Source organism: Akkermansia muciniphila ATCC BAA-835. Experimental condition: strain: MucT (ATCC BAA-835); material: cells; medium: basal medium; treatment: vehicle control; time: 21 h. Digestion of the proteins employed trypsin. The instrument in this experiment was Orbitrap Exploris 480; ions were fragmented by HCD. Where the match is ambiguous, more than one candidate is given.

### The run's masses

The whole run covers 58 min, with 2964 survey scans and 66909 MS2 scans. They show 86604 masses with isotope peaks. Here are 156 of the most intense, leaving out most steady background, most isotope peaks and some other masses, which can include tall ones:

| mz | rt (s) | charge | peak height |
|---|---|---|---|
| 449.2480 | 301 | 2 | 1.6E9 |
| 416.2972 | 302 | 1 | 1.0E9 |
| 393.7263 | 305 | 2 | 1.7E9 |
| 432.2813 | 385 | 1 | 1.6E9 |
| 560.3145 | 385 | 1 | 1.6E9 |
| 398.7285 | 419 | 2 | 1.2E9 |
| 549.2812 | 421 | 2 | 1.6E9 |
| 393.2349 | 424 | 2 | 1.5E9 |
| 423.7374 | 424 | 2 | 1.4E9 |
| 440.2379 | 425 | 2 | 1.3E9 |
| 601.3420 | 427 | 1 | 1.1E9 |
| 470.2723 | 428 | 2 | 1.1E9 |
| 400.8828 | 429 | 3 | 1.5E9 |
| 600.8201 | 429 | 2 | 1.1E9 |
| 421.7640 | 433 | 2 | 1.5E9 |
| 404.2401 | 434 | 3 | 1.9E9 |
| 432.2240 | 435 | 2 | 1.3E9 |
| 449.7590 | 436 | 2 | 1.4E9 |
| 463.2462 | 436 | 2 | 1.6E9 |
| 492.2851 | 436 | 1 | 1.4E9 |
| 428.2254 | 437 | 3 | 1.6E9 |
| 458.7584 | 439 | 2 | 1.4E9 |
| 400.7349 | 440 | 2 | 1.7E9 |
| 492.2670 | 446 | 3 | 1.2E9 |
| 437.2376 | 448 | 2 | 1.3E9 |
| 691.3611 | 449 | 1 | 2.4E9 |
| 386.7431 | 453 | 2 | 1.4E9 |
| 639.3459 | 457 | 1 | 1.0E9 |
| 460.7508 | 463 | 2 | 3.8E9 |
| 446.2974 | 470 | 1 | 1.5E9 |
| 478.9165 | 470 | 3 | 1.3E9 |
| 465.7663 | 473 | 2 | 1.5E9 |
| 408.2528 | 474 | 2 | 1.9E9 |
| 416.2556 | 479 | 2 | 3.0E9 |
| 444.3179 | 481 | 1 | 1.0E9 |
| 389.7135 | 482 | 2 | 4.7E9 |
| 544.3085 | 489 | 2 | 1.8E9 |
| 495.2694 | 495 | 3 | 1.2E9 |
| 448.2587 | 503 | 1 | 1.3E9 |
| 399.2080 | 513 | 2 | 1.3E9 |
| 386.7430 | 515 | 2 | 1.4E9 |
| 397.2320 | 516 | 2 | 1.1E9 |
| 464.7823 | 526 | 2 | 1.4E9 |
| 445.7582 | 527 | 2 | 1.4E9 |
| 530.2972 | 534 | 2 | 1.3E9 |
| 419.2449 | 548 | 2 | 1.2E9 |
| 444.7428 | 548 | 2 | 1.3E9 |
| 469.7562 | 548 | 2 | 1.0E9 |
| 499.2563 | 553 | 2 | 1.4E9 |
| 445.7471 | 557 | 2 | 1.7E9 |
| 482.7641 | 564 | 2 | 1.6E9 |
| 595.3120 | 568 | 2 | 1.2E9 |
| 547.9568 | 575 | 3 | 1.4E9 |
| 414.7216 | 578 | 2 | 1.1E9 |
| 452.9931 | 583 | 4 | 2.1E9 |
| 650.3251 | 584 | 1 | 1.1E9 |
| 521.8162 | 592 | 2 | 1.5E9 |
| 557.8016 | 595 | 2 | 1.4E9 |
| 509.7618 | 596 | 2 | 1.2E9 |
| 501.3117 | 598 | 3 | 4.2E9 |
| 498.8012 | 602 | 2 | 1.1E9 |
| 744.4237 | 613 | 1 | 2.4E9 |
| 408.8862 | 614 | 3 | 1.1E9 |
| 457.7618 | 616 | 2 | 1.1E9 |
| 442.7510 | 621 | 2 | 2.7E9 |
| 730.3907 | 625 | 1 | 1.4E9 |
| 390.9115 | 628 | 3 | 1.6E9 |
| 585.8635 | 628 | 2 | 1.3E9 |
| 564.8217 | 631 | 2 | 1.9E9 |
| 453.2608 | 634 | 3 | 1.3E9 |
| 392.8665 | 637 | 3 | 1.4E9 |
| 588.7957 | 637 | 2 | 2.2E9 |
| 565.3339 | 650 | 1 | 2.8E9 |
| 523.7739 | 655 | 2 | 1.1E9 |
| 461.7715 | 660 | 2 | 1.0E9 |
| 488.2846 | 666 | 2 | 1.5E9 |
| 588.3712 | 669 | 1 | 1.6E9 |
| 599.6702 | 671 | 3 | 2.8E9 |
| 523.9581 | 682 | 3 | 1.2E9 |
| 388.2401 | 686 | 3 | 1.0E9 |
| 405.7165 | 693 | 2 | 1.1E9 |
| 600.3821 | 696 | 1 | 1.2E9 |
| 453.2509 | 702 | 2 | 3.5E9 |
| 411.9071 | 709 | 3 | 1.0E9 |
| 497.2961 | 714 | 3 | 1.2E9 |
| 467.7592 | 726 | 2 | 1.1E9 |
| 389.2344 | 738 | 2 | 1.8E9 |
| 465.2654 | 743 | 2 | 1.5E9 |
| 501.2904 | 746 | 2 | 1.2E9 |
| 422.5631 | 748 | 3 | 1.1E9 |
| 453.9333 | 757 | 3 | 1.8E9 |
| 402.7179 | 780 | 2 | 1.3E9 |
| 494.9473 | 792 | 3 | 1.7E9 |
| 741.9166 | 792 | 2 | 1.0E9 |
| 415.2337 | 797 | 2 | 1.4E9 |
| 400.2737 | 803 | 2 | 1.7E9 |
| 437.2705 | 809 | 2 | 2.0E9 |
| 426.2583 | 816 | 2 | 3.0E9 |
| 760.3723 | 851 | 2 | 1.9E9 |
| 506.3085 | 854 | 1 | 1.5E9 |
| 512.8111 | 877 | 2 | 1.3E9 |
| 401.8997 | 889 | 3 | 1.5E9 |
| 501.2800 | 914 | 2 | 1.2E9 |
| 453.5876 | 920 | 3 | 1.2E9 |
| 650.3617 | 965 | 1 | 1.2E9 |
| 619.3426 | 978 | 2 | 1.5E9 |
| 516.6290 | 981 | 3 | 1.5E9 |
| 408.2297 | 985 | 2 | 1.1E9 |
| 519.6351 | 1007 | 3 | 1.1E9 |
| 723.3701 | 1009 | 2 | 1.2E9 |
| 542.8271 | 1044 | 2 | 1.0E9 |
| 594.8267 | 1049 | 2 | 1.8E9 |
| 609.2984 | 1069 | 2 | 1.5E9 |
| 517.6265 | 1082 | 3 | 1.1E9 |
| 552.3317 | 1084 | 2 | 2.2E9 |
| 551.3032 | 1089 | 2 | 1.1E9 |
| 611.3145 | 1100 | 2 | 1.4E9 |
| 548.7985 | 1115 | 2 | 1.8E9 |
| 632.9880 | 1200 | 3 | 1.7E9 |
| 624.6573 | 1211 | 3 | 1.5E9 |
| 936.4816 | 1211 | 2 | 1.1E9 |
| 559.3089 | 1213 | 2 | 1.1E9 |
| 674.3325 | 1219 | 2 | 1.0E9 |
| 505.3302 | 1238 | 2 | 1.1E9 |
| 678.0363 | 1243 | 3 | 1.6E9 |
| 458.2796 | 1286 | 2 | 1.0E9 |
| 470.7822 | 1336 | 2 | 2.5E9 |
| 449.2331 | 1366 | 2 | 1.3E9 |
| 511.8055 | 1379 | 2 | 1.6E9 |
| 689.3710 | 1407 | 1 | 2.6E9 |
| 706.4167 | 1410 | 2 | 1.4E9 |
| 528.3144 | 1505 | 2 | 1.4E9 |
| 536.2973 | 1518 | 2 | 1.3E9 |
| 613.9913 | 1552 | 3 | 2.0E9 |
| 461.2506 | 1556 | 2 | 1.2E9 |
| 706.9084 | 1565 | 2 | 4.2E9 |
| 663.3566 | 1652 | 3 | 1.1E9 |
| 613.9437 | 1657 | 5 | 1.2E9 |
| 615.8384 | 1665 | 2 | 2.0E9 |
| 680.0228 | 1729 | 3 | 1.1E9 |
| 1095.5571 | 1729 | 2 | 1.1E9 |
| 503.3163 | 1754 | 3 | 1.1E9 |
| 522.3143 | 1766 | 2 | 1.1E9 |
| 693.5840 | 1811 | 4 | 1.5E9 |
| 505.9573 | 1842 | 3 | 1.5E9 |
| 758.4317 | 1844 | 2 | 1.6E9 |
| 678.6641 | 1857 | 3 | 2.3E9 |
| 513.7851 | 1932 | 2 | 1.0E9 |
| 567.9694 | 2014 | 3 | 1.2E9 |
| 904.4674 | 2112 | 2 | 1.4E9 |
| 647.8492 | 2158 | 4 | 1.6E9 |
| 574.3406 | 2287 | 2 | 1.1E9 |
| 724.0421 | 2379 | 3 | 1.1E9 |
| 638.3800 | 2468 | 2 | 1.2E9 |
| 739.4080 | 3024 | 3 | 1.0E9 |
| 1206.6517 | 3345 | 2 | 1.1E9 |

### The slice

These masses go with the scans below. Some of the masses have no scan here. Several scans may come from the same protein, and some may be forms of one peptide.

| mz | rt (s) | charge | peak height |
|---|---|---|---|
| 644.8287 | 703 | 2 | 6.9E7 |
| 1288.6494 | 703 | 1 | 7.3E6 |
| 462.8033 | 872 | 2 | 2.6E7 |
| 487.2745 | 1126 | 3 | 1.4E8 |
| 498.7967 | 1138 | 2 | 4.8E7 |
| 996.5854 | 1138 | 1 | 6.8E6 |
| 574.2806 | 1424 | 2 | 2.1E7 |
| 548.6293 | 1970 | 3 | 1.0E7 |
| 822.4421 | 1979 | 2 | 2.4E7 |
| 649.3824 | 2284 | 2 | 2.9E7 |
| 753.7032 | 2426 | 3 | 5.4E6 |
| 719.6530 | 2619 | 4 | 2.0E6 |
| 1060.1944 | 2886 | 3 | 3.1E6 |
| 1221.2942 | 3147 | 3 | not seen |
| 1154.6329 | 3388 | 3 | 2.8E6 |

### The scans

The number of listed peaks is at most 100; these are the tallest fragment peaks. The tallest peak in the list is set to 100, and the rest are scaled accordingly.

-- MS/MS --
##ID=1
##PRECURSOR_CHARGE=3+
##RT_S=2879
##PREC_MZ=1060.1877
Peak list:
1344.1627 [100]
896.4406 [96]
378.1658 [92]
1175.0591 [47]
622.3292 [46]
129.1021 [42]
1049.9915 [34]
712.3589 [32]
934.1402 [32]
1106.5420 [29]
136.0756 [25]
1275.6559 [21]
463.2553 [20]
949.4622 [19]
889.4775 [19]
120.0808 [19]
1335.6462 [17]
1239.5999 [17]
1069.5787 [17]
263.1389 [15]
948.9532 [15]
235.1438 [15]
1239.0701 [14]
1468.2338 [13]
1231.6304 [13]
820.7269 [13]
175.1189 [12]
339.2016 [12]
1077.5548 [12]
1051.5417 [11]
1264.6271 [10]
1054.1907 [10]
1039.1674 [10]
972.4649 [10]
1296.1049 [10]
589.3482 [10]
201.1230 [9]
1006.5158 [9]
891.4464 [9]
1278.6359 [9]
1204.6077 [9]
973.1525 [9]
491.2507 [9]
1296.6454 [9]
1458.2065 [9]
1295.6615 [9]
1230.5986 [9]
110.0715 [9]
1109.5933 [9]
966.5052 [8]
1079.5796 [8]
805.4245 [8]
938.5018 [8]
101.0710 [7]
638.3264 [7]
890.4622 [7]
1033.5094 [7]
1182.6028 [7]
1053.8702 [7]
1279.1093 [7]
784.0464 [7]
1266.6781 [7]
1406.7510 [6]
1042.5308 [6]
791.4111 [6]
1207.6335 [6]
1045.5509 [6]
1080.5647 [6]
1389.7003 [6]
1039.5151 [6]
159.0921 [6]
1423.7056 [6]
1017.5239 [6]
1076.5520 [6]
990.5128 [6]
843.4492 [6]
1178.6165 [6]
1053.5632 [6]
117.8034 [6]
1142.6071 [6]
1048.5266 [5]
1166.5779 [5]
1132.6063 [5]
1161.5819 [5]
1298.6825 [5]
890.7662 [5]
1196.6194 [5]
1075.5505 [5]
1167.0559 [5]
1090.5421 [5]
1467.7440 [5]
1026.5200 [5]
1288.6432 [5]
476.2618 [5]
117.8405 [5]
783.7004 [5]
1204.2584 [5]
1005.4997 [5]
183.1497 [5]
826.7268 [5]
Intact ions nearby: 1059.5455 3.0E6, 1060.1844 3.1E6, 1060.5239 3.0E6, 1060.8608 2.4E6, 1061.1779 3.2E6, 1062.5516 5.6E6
Plausible peptides:
  YVDIPLQHISDNMLDAMQRVTDGNYIR with an M+1 precursor [0.90]
From: Ribosomal protein uS12 methylthiotransferase RimO (rimO, B2ULZ9)
Annotated peaks: 101.0710 is imm(Q), 110.0715 is imm(H), 136.0756 is imm(Y), 175.1189 is y1, 201.1230 is int. IS, 235.1438 is a2, 263.1389 is b2, 339.2016 is int. PLQ, 378.1658 is b3, 463.2553 is a4, 476.2618 is int. PLQH, 491.2507 is b4, 589.3482 is int. PLQHI, 622.3292 is y5, 712.3589 is y12(2+), 948.9532 is y16(2+), 949.4622 is b8-NH3, 966.5052 is b8, 1005.4997 is y26(3+), 1049.9915 is y18(2+), 1054.1907 is prec-NH3(3+), 1075.5505 is y9-H2O, 1076.5520 is y9-NH3, 1077.5548 is y9-NH3 13C, 1079.5796 is b9, 1106.5420 is y19(2+), 1161.5819 is b20-H2O(2+), 1175.0591 is y20(2+), 1204.6077 is y10-NH3, 1239.0701 is y21(2+), 1264.6271 is b11-NH3, 1335.6462 is y11-NH3, 1344.1627 is y23(2+), 1423.7056 is y12, 1458.2065 is y25(2+)

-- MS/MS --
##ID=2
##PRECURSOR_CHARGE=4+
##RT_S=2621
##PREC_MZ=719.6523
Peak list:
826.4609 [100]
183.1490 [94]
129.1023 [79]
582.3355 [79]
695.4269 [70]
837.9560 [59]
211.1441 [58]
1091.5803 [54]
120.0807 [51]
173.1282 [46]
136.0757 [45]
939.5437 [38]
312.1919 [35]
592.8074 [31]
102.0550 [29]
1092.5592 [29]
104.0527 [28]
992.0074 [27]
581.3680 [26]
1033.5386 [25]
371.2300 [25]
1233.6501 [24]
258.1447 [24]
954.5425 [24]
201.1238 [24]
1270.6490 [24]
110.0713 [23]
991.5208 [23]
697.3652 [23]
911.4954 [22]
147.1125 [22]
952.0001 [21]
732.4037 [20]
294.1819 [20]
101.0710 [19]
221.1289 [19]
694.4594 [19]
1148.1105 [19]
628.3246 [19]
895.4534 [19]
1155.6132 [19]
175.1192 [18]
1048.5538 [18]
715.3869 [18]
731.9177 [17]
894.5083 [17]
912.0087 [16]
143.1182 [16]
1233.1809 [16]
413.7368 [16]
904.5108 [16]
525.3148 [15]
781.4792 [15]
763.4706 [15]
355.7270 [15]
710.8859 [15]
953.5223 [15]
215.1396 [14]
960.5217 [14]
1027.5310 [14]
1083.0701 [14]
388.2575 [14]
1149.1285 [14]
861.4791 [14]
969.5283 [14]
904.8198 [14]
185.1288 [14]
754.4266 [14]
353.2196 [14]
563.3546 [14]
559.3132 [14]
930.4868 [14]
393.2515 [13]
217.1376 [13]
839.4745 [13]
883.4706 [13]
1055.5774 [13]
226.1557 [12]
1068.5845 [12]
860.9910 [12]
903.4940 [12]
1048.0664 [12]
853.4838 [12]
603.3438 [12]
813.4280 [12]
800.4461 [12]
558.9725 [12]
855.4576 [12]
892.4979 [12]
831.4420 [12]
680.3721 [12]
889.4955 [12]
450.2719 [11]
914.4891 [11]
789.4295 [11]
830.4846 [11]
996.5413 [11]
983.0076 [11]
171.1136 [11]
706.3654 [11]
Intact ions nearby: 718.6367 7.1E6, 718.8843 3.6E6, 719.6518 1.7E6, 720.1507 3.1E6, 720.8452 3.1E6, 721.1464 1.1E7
Plausible peptides:
  PLTVGLISLGCPKNLVDSEIMIGHLQK [0.99]
From: Ribosomal protein uS12 methylthiotransferase RimO (rimO, B2ULZ9)
Annotated peaks: 101.0710 is imm(Q), 102.0550 is imm(E), 104.0527 is imm(M), 110.0713 is imm(H), 129.1023 is y1-H2O, 143.1182 is int. GL-CO, 147.1125 is y1, 171.1136 is int. GL, 173.1282 is int. TV-CO, 183.1490 is a2, 201.1238 is int. TV, 211.1441 is b2, 215.1396 is int. LT, 226.1557 is int. PK, 258.1447 is y2-NH3, 294.1819 is b3-H2O, 312.1919 is b3, 371.2300 is y3-NH3, 388.2575 is y3, 393.2515 is b4-H2O, 413.7368 is y7(2+), 450.2719 is b5-H2O, 525.3148 is y4, 563.3546 is b6-H2O, 581.3680 is b6, 582.3355 is y5, 694.4594 is b7, 695.4269 is y6, 715.3869 is prec-NH3(4+), 763.4706 is b8-H2O, 781.4792 is b8, 826.4609 is y7, 855.4576 is y24(3+), 860.9910 is b17(2+), 904.5108 is b18(2+), 911.4954 is y16(2+), 939.5437 is y8, 960.5217 is b19-NH3(2+), 983.0076 is y18-NH3(2+), 991.5208 is y18(2+), 1048.0664 is y19(2+), 1068.5845 is y9, 1083.0701 is y20-NH3(2+), 1091.5803 is y20(2+), 1148.1105 is y21(2+), 1155.6132 is y10, 1233.1809 is y23(2+), 1270.6490 is y11

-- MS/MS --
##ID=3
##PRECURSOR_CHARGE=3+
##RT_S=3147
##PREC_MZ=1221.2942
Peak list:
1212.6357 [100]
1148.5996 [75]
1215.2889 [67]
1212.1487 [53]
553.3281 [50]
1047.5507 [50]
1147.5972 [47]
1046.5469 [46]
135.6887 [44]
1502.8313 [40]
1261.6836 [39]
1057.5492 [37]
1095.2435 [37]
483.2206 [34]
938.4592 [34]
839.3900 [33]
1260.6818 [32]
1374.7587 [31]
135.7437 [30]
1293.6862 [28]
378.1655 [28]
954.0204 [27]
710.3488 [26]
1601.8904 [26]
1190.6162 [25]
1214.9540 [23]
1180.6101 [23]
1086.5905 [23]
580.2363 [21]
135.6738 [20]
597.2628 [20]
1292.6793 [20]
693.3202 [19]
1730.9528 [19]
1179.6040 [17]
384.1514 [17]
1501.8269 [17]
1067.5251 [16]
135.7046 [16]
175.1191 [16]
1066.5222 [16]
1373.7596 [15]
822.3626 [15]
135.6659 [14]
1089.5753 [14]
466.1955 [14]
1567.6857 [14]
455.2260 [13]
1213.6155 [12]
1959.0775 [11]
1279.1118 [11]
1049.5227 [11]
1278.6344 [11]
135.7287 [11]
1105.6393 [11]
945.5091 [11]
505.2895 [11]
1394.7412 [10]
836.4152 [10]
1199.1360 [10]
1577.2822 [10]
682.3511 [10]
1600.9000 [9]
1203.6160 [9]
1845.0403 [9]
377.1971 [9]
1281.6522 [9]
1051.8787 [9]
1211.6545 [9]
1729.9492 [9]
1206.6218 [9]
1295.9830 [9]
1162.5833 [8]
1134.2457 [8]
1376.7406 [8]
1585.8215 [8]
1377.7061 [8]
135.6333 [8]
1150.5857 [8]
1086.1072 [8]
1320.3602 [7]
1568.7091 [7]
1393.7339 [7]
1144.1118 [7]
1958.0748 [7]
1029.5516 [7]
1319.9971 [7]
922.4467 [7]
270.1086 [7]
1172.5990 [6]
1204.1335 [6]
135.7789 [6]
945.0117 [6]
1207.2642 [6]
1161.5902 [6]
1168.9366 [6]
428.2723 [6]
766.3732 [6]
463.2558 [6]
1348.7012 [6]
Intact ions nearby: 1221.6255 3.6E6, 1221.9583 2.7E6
Plausible peptides:
  YVDIPLQHISDNMLDAMQRVTDGNYIRTLLR with an M+1 precursor [0.60]
From: Ribosomal protein uS12 methylthiotransferase RimO (rimO, B2ULZ9), if the peptide is right
Annotated peaks: 175.1191 is y1, 378.1655 is b3, 553.3281 is y9(2+), 945.0117 is y16-H2O(2+), 945.5091 is y16-NH3(2+), 954.0204 is y16(2+), 1095.2435 is y28(3+), 1105.6393 is y9, 1148.5996 is b10-H2O, 1161.5902 is b20-H2O(2+), 1190.6162 is y20(2+), 1214.9540 is prec-H2O(3+), 1215.2889 is prec-NH3(3+), 1278.6344 is b22(2+), 1281.6522 is b11, 1577.2822 is y27-NH3(2+), 1585.8215 is y27(2+)

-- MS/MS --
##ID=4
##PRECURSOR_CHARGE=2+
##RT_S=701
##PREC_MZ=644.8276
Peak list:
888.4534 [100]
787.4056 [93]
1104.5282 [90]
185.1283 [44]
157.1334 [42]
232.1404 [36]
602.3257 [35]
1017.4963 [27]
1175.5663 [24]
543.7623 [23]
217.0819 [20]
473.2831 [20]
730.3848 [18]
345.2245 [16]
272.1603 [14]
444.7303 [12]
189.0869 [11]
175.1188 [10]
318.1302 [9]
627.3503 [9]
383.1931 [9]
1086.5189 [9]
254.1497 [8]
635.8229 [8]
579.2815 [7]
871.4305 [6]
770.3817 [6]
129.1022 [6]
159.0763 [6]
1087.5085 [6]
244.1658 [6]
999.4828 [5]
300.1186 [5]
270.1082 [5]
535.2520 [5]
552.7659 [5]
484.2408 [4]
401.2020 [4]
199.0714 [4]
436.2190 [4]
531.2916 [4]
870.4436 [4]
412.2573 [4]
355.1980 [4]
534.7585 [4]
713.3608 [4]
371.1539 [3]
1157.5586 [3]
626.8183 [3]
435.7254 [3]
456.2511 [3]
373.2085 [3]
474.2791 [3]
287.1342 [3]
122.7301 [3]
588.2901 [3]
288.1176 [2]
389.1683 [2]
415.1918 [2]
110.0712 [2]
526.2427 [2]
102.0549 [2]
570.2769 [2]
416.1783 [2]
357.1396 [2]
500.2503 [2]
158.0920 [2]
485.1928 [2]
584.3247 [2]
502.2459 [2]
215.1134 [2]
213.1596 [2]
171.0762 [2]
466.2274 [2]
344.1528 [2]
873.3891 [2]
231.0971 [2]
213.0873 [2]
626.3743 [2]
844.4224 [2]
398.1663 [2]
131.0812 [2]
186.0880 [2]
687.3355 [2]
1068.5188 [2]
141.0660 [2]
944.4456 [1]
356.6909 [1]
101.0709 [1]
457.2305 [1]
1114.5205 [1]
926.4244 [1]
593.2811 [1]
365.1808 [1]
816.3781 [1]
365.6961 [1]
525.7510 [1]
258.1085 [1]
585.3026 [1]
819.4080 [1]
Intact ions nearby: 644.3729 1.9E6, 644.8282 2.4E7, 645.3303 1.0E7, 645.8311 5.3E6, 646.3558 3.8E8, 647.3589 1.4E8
Plausible peptides:
  LASETGQEQIGR [0.99]
From: Ribosomal protein uS12 methylthiotransferase RimO (rimO, B2ULZ9)
Annotated peaks: 101.0709 is imm(Q), 102.0549 is imm(E), 131.0812 is int. AS-CO, 141.0660 is int. AS-H2O, 157.1334 is a2, 158.0920 is y1-NH3, 159.0763 is int. AS, 175.1188 is y1, 185.1283 is b2, 186.0880 is int. GQ, 189.0869 is int. SE-CO, 199.0714 is int. SE-H2O, 213.0873 is int. ET-H2O, 215.1134 is y2-NH3, 217.0819 is int. SE, 231.0971 is int. ET, 232.1404 is y2, 244.1658 is a3, 254.1497 is b3-H2O, 258.1085 is int. QE, 270.1082 is int. ASE-H2O, 272.1603 is b3, 287.1342 is int. TGQ, 288.1176 is int. ASE, 300.1186 is int. SET-H2O, 318.1302 is int. SET, 345.2245 is y3, 356.6909 is y6-H2O(2+), 365.6961 is y6(2+), 373.2085 is a4, 383.1931 is b4-H2O, 389.1683 is int. ASET, 401.2020 is b4, 416.1783 is int. ETGQ, 435.7254 is y8-H2O(2+), 436.2190 is y8-NH3(2+), 444.7303 is y8(2+), 473.2831 is y4, 484.2408 is b5-H2O, 500.2503 is y9-H2O(2+), 502.2459 is b5, 543.7623 is y10-H2O(2+), 552.7659 is y10(2+), 579.2815 is y11-H2O(2+), 585.3026 is y5-NH3, 588.2901 is y11(2+), 602.3257 is y5, 635.8229 is prec-H2O(2+), 687.3355 is b7, 713.3608 is y6-NH3, 730.3848 is y6, 770.3817 is y7-NH3, 787.4056 is y7, 816.3781 is b8, 870.4436 is y8-H2O, 871.4305 is y8-NH3, 888.4534 is y8, 926.4244 is b9-H2O, 999.4828 is y9-H2O, 1017.4963 is y9, 1086.5189 is y10-H2O, 1087.5085 is y10-NH3, 1104.5282 is y10, 1157.5586 is y11-H2O, 1175.5663 is y11

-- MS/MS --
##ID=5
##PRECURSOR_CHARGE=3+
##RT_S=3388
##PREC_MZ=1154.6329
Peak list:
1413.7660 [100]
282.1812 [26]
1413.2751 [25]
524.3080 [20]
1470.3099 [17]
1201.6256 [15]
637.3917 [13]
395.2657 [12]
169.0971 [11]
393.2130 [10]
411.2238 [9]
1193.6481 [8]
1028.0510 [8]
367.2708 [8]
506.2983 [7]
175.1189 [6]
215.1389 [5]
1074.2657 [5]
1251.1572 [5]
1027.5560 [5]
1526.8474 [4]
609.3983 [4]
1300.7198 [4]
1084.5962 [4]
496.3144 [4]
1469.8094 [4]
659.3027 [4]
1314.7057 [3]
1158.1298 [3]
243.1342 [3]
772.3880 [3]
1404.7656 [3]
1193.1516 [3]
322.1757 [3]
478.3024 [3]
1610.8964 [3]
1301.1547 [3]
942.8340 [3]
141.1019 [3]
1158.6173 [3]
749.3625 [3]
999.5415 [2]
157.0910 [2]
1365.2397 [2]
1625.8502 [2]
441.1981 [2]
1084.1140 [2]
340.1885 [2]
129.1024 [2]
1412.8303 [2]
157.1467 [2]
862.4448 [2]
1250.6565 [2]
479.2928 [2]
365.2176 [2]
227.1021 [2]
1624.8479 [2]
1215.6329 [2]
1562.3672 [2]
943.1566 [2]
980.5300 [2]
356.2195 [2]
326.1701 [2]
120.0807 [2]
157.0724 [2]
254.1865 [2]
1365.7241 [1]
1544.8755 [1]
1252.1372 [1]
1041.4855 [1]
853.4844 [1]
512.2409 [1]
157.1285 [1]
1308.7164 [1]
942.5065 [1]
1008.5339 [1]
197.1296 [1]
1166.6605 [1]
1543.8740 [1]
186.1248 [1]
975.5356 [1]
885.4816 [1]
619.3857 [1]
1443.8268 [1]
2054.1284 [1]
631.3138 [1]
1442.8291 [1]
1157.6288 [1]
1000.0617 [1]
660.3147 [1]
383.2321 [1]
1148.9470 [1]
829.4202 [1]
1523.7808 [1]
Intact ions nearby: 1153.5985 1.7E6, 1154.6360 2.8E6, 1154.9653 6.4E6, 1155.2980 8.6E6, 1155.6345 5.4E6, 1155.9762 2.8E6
Plausible peptides:
  ELPALLPEVDAFIGPDQITKLPEIITQVMDR [0.90]
From: Ribosomal protein uS12 methylthiotransferase RimO (rimO, B2ULZ9)
Annotated peaks: 120.0807 is imm(F), 175.1189 is y1, 215.1389 is a2, 243.1342 is b2, 282.1812 is int. LPA, 322.1757 is b3-H2O, 326.1701 is int. PEV, 340.1885 is b3, 356.2195 is int. EII, 383.2321 is a4, 393.2130 is b4-H2O, 395.2657 is int. LPAL, 411.2238 is b4, 441.1981 is int. PEVD, 496.3144 is a5, 506.2983 is b5-H2O, 524.3080 is b5, 609.3983 is a6, 619.3857 is b6-H2O, 637.3917 is b6, 659.3027 is int. PEVDAF, 749.3625 is y6, 862.4448 is y7, 975.5356 is y8, 1027.5560 is y18(2+), 1028.0510 is y18(2+) 13C, 1084.1140 is y19(2+), 1148.9470 is prec-NH3(3+), 1157.6288 is y20(2+), 1193.1516 is y21(2+), 1193.6481 is y21(2+) 13C, 1201.6256 is y10, 1250.6565 is y22(2+), 1251.1572 is y22(2+) 13C, 1300.7198 is b24(2+), 1314.7057 is y11, 1442.8291 is y12, 1443.8268 is y12 13C, 1469.8094 is y26(2+), 1526.8474 is y13-NH3, 1543.8740 is y13, 1544.8755 is y13 13C, 2054.1284 is y18

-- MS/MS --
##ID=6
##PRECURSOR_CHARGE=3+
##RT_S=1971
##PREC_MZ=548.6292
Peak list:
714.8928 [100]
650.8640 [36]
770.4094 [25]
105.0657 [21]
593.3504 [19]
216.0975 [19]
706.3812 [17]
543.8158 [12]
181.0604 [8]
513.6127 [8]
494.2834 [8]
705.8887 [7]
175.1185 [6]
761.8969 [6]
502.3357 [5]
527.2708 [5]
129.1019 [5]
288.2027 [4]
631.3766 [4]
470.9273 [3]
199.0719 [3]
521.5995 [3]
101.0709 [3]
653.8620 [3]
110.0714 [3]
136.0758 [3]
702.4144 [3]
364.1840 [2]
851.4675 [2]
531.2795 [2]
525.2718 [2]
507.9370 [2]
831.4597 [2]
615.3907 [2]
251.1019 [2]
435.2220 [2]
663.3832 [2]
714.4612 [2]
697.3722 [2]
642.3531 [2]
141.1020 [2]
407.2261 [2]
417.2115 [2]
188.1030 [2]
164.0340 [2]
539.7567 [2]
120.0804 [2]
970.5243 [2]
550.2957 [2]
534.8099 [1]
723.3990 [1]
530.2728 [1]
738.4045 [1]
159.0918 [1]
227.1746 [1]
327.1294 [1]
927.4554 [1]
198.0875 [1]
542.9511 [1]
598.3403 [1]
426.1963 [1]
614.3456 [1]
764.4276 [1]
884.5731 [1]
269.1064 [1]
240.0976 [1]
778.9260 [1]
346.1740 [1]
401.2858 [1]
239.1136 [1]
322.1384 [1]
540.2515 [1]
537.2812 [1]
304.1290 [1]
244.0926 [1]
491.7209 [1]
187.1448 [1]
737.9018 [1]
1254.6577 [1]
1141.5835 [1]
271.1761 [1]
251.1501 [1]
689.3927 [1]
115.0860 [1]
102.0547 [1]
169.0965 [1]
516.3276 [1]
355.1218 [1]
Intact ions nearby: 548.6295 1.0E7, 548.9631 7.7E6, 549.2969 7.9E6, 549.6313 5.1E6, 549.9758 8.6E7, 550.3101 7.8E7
Plausible peptides:
  SQQDVVREAETLIR [0.99]
From: Ribosomal protein uS12 methylthiotransferase RimO (rimO, B2ULZ9)
Annotated peaks: 101.0709 is imm(Q), 102.0547 is imm(E), 175.1185 is y1, 188.1030 is a2, 198.0875 is b2-H2O, 199.0719 is b2-NH3, 216.0975 is b2, 227.1746 is int. LI, 244.0926 is int. QD, 271.1761 is y2-NH3, 288.2027 is y2, 327.1294 is b3-NH3, 401.2858 is y3, 407.2261 is y7-H2O(2+), 494.2834 is y8(2+), 502.3357 is y4, 534.8099 is y9-H2O(2+), 542.9511 is prec-NH3(3+), 543.8158 is y9(2+), 593.3504 is y10(2+), 614.3456 is y5-NH3, 631.3766 is y5, 642.3531 is y11-NH3(2+), 650.8640 is y11(2+), 702.4144 is y6, 705.8887 is y12-H2O(2+), 706.3812 is y12-NH3(2+), 714.8928 is y12(2+), 770.4094 is y13-NH3(2+), 778.9260 is y13(2+), 831.4597 is y7, 970.5243 is y8-NH3

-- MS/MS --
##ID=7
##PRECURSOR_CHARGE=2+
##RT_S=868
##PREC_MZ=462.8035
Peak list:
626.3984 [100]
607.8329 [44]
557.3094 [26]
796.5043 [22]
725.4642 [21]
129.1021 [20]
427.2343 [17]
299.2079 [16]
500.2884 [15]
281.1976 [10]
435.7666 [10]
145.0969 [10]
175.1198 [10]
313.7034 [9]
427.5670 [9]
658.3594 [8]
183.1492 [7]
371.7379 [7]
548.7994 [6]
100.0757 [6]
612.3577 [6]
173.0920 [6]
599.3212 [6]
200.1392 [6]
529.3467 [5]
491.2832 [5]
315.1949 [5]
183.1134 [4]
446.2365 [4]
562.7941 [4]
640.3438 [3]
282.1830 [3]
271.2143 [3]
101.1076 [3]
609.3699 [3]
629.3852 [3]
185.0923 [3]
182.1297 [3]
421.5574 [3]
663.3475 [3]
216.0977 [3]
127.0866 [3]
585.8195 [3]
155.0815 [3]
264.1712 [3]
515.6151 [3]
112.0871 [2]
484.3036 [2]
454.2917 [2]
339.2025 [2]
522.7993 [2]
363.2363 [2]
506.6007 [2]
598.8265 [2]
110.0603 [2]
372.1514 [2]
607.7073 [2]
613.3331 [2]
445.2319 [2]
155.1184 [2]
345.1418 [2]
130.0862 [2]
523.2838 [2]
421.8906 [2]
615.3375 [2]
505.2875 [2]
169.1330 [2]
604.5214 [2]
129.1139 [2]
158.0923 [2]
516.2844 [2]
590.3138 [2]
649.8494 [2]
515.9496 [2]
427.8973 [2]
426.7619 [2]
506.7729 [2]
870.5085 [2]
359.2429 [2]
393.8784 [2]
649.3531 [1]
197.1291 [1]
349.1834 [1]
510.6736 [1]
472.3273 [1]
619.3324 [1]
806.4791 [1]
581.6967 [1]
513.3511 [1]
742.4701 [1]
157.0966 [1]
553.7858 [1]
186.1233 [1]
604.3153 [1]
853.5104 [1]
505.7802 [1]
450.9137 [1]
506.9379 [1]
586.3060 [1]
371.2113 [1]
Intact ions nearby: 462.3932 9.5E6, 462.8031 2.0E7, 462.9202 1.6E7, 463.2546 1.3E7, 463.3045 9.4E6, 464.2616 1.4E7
Plausible peptides:
  KAVPGIAIR [0.99]
From: Ribosomal protein uS12 methylthiotransferase RimO (rimO, B2ULZ9)
Annotated peaks: 101.1076 is a1, 112.0871 is imm(R-NH3), 127.0866 is int. PG-CO, 129.1139 is imm(R), 155.0815 is int. PG, 158.0923 is y1-NH3, 169.1330 is int. VP-CO, 175.1198 is y1, 182.1297 is b2-H2O, 183.1134 is b2-NH3, 197.1291 is int. VP, 200.1392 is b2, 271.2143 is a3, 281.1976 is b3-H2O, 282.1830 is b3-NH3, 299.2079 is b3, 313.7034 is y6(2+), 339.2025 is int. PGIA, 359.2429 is y3, 363.2363 is y7(2+), 454.2917 is prec-NH3(2+), 472.3273 is y4, 529.3467 is y5, 609.3699 is y6-NH3, 626.3984 is y6, 725.4642 is y7, 796.5043 is y8

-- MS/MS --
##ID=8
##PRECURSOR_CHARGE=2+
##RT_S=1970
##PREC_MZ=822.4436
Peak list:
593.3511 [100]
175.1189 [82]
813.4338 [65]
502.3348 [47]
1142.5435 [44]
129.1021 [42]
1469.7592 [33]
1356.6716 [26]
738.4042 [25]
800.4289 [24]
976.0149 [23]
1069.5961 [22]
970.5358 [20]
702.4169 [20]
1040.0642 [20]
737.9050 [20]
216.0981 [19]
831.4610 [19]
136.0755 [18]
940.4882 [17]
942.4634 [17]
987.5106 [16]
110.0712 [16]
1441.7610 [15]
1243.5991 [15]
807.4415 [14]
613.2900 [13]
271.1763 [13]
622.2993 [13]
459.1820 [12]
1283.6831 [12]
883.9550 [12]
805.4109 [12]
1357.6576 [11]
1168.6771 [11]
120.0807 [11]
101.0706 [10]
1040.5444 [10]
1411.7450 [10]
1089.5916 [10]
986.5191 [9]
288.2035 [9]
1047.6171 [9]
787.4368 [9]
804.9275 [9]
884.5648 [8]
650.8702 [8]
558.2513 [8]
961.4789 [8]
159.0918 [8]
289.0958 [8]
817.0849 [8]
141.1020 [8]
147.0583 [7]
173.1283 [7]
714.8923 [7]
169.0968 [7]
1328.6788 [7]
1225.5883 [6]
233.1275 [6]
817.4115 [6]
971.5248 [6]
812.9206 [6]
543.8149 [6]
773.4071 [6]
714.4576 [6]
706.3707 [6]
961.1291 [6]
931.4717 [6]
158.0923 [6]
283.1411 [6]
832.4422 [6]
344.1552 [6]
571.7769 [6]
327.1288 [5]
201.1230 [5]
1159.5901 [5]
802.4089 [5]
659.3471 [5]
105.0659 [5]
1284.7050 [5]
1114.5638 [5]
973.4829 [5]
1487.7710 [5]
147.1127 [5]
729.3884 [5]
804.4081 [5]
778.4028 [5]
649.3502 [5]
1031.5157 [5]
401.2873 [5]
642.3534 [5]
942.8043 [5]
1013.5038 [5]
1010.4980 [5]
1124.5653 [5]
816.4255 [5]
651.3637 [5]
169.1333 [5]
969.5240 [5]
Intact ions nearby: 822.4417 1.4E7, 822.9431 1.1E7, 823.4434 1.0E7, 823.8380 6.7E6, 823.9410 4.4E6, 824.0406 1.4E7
The same neutral mass as scan 6, in a different charge state and at about the same time. Recurring here: that scan's y3, y4, y6, y7, y9(2+), y10(2+), y11(2+) and y12(2+).
Plausible peptides:
  SQQDVVREAETLIR [0.99]
From: Ribosomal protein uS12 methylthiotransferase RimO (rimO, B2ULZ9)
Annotated peaks: 101.0706 is imm(Q), 158.0923 is y1-NH3, 175.1189 is y1, 216.0981 is b2, 271.1763 is y2-NH3, 288.2035 is y2, 327.1288 is b3-NH3, 344.1552 is b3, 401.2873 is y3, 459.1820 is b4, 502.3348 is y4, 543.8149 is y9(2+), 558.2513 is b5, 571.7769 is b10(2+), 593.3511 is y10(2+), 613.2900 is b11-H2O(2+), 622.2993 is b11(2+), 642.3534 is y11-NH3(2+), 650.8702 is y11(2+), 702.4169 is y6, 706.3707 is y12-NH3(2+), 714.8923 is y12(2+), 813.4338 is b7, 831.4610 is y7, 942.4634 is b8, 970.5358 is y8-NH3, 1013.5038 is b9, 1069.5961 is y9-NH3, 1142.5435 is b10, 1168.6771 is y10-NH3, 1225.5883 is b11-H2O, 1243.5991 is b11, 1283.6831 is y11-NH3, 1328.6788 is a12, 1356.6716 is b12, 1411.7450 is y12-NH3, 1441.7610 is a13, 1469.7592 is b13

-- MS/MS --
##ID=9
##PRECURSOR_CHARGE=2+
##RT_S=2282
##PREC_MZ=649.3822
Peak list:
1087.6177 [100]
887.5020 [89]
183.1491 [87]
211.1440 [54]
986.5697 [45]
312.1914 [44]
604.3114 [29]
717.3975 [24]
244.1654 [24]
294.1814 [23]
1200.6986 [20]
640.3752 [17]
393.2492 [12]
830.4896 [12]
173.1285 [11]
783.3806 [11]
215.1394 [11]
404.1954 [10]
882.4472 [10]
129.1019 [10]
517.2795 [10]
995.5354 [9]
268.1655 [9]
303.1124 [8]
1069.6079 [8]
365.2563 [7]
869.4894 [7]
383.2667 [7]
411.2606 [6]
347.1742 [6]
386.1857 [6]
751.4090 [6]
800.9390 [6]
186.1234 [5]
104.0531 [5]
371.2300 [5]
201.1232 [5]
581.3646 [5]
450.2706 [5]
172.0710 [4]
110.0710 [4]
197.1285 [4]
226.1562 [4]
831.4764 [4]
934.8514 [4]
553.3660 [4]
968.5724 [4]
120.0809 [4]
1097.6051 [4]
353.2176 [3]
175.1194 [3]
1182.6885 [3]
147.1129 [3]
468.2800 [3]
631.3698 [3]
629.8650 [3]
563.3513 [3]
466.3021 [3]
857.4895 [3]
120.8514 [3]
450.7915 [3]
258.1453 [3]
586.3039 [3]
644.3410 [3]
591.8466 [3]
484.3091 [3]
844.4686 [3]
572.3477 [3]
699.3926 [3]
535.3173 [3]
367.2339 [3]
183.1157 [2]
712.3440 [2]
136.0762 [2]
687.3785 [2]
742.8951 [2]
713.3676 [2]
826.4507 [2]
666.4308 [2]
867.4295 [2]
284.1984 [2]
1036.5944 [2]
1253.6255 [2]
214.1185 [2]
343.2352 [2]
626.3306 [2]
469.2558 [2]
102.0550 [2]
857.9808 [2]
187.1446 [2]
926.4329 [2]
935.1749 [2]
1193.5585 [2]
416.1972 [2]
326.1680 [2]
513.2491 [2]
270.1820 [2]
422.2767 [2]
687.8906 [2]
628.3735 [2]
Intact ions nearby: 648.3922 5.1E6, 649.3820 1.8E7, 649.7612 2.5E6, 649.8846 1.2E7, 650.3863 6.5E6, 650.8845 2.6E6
Compared with scan 2, this peptide measures about 1577.83 Da lighter. Shared peaks include scan 2's b2, b3, b6 and y1.
Plausible peptides:
  PLTVGLISLGCPK [0.99]
From: Ribosomal protein uS12 methylthiotransferase RimO (rimO, B2ULZ9)
Annotated peaks: 129.1019 is y1-H2O, 147.1129 is y1, 173.1285 is int. TV-CO, 183.1491 is a2, 187.1446 is int. LT-CO, 197.1285 is int. LT-H2O, 201.1232 is int. TV, 211.1440 is b2, 215.1394 is int. LT, 226.1562 is y2-H2O, 244.1654 is y2, 258.1453 is int. TVG, 270.1820 is int. VGL, 284.1984 is a3, 294.1814 is b3-H2O, 312.1914 is b3, 347.1742 is y3, 371.2300 is int. LTVG, 383.2667 is a4, 386.1857 is y4-H2O, 393.2492 is b4-H2O, 404.1954 is y4, 411.2606 is b4, 450.2706 is b5-H2O, 468.2800 is b5, 517.2795 is y5, 563.3513 is b6-H2O, 581.3646 is b6, 586.3039 is y6-H2O, 591.8466 is y12-H2O(2+), 604.3114 is y6, 640.3752 is prec-H2O(2+), 717.3975 is y7, 869.4894 is y9-H2O, 887.5020 is y9, 986.5697 is y10, 1036.5944 is b11-H2O, 1069.6079 is y11-H2O, 1087.6177 is y11, 1182.6885 is y12-H2O, 1200.6986 is y12
Apparently also in the isolation window: NGMLVAQDFFR, charge 2, m/z 649.32; its peaks: 172.0710 is b2, 175.1194 is y1, 303.1124 is b3, 416.1972 is b4, 469.2558 is y3, 712.3440 is y5, 783.3806 is y6, 882.4472 is y7, 995.5354 is y8

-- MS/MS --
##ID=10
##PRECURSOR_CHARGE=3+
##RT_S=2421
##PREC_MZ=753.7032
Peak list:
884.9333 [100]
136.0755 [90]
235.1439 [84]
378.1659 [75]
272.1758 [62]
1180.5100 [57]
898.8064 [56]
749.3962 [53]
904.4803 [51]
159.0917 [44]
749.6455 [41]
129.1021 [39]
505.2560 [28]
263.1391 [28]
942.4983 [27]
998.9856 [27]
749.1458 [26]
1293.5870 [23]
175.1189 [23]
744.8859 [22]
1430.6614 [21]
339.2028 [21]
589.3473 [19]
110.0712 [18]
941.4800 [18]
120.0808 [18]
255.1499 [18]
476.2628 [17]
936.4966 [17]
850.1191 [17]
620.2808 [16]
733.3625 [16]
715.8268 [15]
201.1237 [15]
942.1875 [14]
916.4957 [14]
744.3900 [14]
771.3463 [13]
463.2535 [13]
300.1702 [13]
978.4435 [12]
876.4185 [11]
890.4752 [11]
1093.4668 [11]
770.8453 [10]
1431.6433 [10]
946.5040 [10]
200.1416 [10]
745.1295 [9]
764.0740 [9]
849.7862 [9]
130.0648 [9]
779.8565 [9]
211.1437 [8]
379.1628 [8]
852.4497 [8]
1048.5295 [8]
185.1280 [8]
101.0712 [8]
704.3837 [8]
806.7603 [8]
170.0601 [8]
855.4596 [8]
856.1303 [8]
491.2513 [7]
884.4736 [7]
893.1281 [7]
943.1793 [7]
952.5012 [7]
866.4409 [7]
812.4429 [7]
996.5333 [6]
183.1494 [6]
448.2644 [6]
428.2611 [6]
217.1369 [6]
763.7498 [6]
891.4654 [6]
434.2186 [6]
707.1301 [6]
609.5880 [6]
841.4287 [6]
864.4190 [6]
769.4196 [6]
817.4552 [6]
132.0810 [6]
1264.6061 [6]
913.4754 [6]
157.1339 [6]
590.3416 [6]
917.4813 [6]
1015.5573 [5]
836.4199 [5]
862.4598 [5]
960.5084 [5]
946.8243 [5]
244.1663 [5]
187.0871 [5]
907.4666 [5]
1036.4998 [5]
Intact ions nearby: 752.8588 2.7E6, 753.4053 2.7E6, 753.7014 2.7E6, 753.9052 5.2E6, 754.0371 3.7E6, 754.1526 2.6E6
Plausible peptides:
  YVDIPLQHISDNMLDAMQR [0.99]
From: Ribosomal protein uS12 methylthiotransferase RimO (rimO, B2ULZ9)
Annotated peaks: 101.0712 is imm(Q), 110.0712 is imm(H), 136.0755 is imm(Y), 175.1189 is y1, 183.1494 is int. IP-CO, 201.1237 is int. IS, 211.1437 is int. IP, 235.1439 is a2, 263.1391 is b2, 339.2028 is int. PLQ, 378.1659 is b3, 434.2186 is y3, 463.2535 is a4, 476.2628 is int. PLQH, 491.2513 is b4, 505.2560 is y4, 589.3473 is int. PLQHI, 620.2808 is y5, 715.8268 is y12(2+), 733.3625 is y6, 770.8453 is y13-H2O(2+), 771.3463 is y13-NH3(2+), 779.8565 is y13(2+), 864.4190 is y7, 876.4185 is y15-NH3(2+), 884.9333 is y15(2+), 941.4800 is y16(2+), 978.4435 is y8, 998.9856 is y17(2+), 1048.5295 is y18(2+), 1093.4668 is y9, 1180.5100 is y10, 1264.6061 is b11-NH3, 1293.5870 is y11, 1430.6614 is y12

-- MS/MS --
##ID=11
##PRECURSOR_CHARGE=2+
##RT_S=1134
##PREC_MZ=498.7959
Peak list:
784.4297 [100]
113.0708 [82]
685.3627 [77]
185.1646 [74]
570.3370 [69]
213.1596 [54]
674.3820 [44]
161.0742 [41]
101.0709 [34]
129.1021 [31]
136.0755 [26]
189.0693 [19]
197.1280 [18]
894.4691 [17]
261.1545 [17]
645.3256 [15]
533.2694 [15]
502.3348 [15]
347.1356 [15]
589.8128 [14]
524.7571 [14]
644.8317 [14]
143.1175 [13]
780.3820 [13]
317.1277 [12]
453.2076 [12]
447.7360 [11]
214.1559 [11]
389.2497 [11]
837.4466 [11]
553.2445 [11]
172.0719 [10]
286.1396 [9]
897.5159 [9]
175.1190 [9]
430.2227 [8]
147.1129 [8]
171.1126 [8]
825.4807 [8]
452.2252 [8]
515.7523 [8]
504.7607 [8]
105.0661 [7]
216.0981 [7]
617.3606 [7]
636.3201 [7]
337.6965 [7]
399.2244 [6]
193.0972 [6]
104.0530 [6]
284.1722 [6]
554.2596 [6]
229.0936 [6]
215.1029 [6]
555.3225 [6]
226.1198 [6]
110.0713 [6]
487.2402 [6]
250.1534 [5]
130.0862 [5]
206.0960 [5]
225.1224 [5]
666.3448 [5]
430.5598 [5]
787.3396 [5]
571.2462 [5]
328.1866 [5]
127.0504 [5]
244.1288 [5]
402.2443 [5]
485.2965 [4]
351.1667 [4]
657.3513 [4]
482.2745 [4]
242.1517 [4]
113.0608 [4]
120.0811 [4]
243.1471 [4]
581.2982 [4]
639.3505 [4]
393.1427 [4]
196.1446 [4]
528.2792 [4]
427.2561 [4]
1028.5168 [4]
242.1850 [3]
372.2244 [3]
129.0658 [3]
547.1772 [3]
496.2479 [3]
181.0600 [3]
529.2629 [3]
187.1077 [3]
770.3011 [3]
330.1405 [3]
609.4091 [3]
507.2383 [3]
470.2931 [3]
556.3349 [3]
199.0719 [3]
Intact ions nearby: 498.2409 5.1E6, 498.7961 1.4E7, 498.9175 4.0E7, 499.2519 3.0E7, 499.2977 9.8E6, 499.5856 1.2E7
Plausible peptides:
  VLVDAPGVAR [0.99]
From: Ribosomal protein uS12 methylthiotransferase RimO (rimO, B2ULZ9)
Annotated peaks: 175.1190 is y1, 185.1646 is a2, 213.1596 is b2, 226.1198 is int. APG, 250.1534 is y5(2+), 286.1396 is int. VDA, 328.1866 is int. LVD, 399.2244 is int. LVDA, 402.2443 is y4, 427.2561 is b4, 482.2745 is y5-NH3, 570.3370 is y6, 685.3627 is y7, 784.4297 is y8, 897.5159 is y9
Apparently also in the isolation window: GMQLGNGYGDLKNK, charge 3, m/z 498.92; its peaks: 147.1129 is y1, 189.0693 is b2, 261.1545 is y2, 317.1277 is b3, 389.2497 is y3, 502.3348 is y4, 617.3606 is y5, 674.3820 is y6, 837.4466 is y7, 894.4691 is y8

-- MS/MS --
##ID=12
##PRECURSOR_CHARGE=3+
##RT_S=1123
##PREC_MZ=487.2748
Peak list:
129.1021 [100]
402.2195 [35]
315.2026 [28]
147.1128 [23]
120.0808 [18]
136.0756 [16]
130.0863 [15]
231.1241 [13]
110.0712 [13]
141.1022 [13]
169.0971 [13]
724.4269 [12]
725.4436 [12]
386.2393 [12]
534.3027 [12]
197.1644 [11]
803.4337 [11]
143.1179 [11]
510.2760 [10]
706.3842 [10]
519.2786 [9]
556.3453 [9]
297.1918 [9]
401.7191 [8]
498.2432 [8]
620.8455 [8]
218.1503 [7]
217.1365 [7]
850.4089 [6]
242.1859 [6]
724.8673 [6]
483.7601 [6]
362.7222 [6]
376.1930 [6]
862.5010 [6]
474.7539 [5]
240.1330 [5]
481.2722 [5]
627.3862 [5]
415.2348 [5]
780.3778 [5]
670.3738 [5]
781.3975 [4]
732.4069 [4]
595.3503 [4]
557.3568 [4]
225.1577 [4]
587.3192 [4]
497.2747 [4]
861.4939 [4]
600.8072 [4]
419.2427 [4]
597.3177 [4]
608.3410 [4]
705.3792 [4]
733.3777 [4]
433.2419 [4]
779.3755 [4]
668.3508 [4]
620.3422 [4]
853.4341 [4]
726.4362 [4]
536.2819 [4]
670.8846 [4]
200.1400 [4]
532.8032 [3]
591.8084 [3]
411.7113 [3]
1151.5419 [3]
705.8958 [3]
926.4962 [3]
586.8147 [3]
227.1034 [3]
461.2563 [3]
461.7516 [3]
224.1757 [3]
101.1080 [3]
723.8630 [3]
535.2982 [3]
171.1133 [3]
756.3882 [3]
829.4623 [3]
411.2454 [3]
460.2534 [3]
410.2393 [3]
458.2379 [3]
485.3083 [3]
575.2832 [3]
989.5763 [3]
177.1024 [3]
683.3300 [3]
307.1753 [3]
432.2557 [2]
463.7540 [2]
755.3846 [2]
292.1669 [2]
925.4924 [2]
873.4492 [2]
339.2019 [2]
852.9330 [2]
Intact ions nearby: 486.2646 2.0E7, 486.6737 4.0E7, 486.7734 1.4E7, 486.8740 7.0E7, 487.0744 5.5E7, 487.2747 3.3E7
Plausible peptides:
  YRLTPPHTAYIK [0.99]
From: Ribosomal protein uS12 methylthiotransferase RimO (rimO, B2ULZ9)
Annotated peaks: 101.1080 is imm(K), 110.0712 is imm(H), 129.1021 is y1-H2O, 130.0863 is y1-NH3, 136.0756 is imm(Y), 147.1128 is y1, 307.1753 is b5-H2O(2+), 415.2348 is y7(2+), 433.2419 is b7(2+), 463.7540 is y8(2+), 474.7539 is b8-H2O(2+), 481.2722 is prec-H2O(3+), 483.7601 is b8(2+), 510.2760 is b9-H2O(2+), 519.2786 is b9(2+), 534.3027 is b4, 591.8084 is b10-H2O(2+), 595.3503 is y5, 600.8072 is b10(2+), 732.4069 is y6, 829.4623 is y7, 926.4962 is y8
Apparently also in the isolation window: KLPAKYDGFAVSYKHPAAVAPAK, charge 5, m/z 486.67; its peaks: 218.1503 is y2, 242.1859 is b2, 315.2026 is y3, 386.2393 is y4, 485.3083 is y5, 556.3453 is y6, 627.3862 is y7, 861.4939 is y9

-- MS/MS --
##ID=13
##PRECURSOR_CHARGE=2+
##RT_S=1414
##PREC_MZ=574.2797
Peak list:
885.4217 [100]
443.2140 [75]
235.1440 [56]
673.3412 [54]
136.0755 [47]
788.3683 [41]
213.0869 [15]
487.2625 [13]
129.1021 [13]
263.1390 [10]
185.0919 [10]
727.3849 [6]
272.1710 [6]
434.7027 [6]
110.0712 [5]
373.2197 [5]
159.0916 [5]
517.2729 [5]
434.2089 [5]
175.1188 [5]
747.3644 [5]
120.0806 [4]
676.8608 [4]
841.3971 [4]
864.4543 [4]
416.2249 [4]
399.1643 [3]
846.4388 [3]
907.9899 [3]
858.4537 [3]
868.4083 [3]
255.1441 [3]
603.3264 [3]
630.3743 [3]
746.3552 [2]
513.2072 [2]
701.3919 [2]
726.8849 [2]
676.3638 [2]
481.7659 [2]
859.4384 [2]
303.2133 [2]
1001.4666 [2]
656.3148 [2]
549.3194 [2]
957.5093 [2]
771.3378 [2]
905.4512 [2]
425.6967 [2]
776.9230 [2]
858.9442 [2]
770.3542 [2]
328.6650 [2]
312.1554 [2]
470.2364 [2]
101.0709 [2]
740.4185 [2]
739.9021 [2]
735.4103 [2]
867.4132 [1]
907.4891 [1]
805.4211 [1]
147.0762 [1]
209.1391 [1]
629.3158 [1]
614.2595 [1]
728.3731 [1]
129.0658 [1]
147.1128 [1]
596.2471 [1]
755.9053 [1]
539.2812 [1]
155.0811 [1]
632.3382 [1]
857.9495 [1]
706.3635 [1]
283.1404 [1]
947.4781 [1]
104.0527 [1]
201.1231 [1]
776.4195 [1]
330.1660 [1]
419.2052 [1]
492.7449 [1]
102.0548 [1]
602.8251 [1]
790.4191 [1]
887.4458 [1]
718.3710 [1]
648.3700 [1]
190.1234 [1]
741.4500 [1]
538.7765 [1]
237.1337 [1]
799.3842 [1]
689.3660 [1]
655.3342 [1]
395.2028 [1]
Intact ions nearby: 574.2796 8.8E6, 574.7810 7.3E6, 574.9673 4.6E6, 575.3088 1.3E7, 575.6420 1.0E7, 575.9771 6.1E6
Plausible peptides:
  YVPDWNTPR [0.99]
From: Ribosomal protein uS12 methylthiotransferase RimO (rimO, B2ULZ9)
Annotated peaks: 136.0755 is imm(Y), 159.0916 is imm(W), 175.1188 is y1, 185.0919 is int. PD-CO, 213.0869 is int. PD, 235.1440 is a2, 255.1441 is y2-NH3, 263.1390 is b2, 272.1710 is y2, 312.1554 is int. VPD, 328.6650 is y5-NH3(2+), 373.2197 is y3, 399.1643 is int. PDW, 434.2089 is y7-H2O(2+), 434.7027 is y7-NH3(2+), 443.2140 is y7(2+), 470.2364 is y4-NH3, 487.2625 is y4, 492.7449 is y8(2+), 513.2072 is int. PDWN, 614.2595 is int. PDWNT, 655.3342 is y5-H2O, 656.3148 is y5-NH3, 673.3412 is y5, 770.3542 is y6-H2O, 771.3378 is y6-NH3, 788.3683 is y6, 867.4132 is y7-H2O, 885.4217 is y7
Apparently also in the isolation window: MKEGQTAIYALTGPSR, charge 3, m/z 574.97; its peaks: 416.2249 is y4, 517.2729 is y5, 701.3919 is y7, 746.3552 is b7, 859.4384 is b8, 864.4543 is y8

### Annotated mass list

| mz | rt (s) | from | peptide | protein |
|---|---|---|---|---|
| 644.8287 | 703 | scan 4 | LASETGQEQIGR | rimO |
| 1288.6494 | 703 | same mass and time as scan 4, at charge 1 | LASETGQEQIGR | rimO |
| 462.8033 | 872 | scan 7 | KAVPGIAIR | rimO |
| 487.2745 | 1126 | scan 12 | YRLTPPHTAYIK | rimO |
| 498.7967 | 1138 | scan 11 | VLVDAPGVAR | rimO |
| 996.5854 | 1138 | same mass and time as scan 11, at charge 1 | VLVDAPGVAR | rimO |
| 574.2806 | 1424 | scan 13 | YVPDWNTPR | rimO |
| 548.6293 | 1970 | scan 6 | SQQDVVREAETLIR | rimO |
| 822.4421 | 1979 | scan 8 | SQQDVVREAETLIR | rimO |
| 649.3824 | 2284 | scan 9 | PLTVGLISLGCPK | rimO |
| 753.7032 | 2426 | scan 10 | YVDIPLQHISDNMLDAMQR | rimO |
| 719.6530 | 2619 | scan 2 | PLTVGLISLGCPKNLVDSEIMIGHLQK | rimO |
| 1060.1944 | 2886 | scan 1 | YVDIPLQHISDNMLDAMQRVTDGNYIR with an M+1 precursor | rimO |
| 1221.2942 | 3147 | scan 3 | YVDIPLQHISDNMLDAMQRVTDGNYIRTLLR with an M+1 precursor (uncertain) | rimO, if the peptide is right |
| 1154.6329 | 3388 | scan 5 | ELPALLPEVDAFIGPDQITKLPEIITQVMDR | rimO |

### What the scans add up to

- Scans 1, 2, 4, 5, 6, 7, 8, 9, 10, 11, 12 and 13: 11 peptides of Ribosomal protein uS12 methylthiotransferase RimO (rimO, B2ULZ9). These scans cover residues 2-28, 93-123, 137-157, 182-195, 278-304, 312-320, 389-400 and 404-413 of its 452 residues. Scan 3 may belong here too.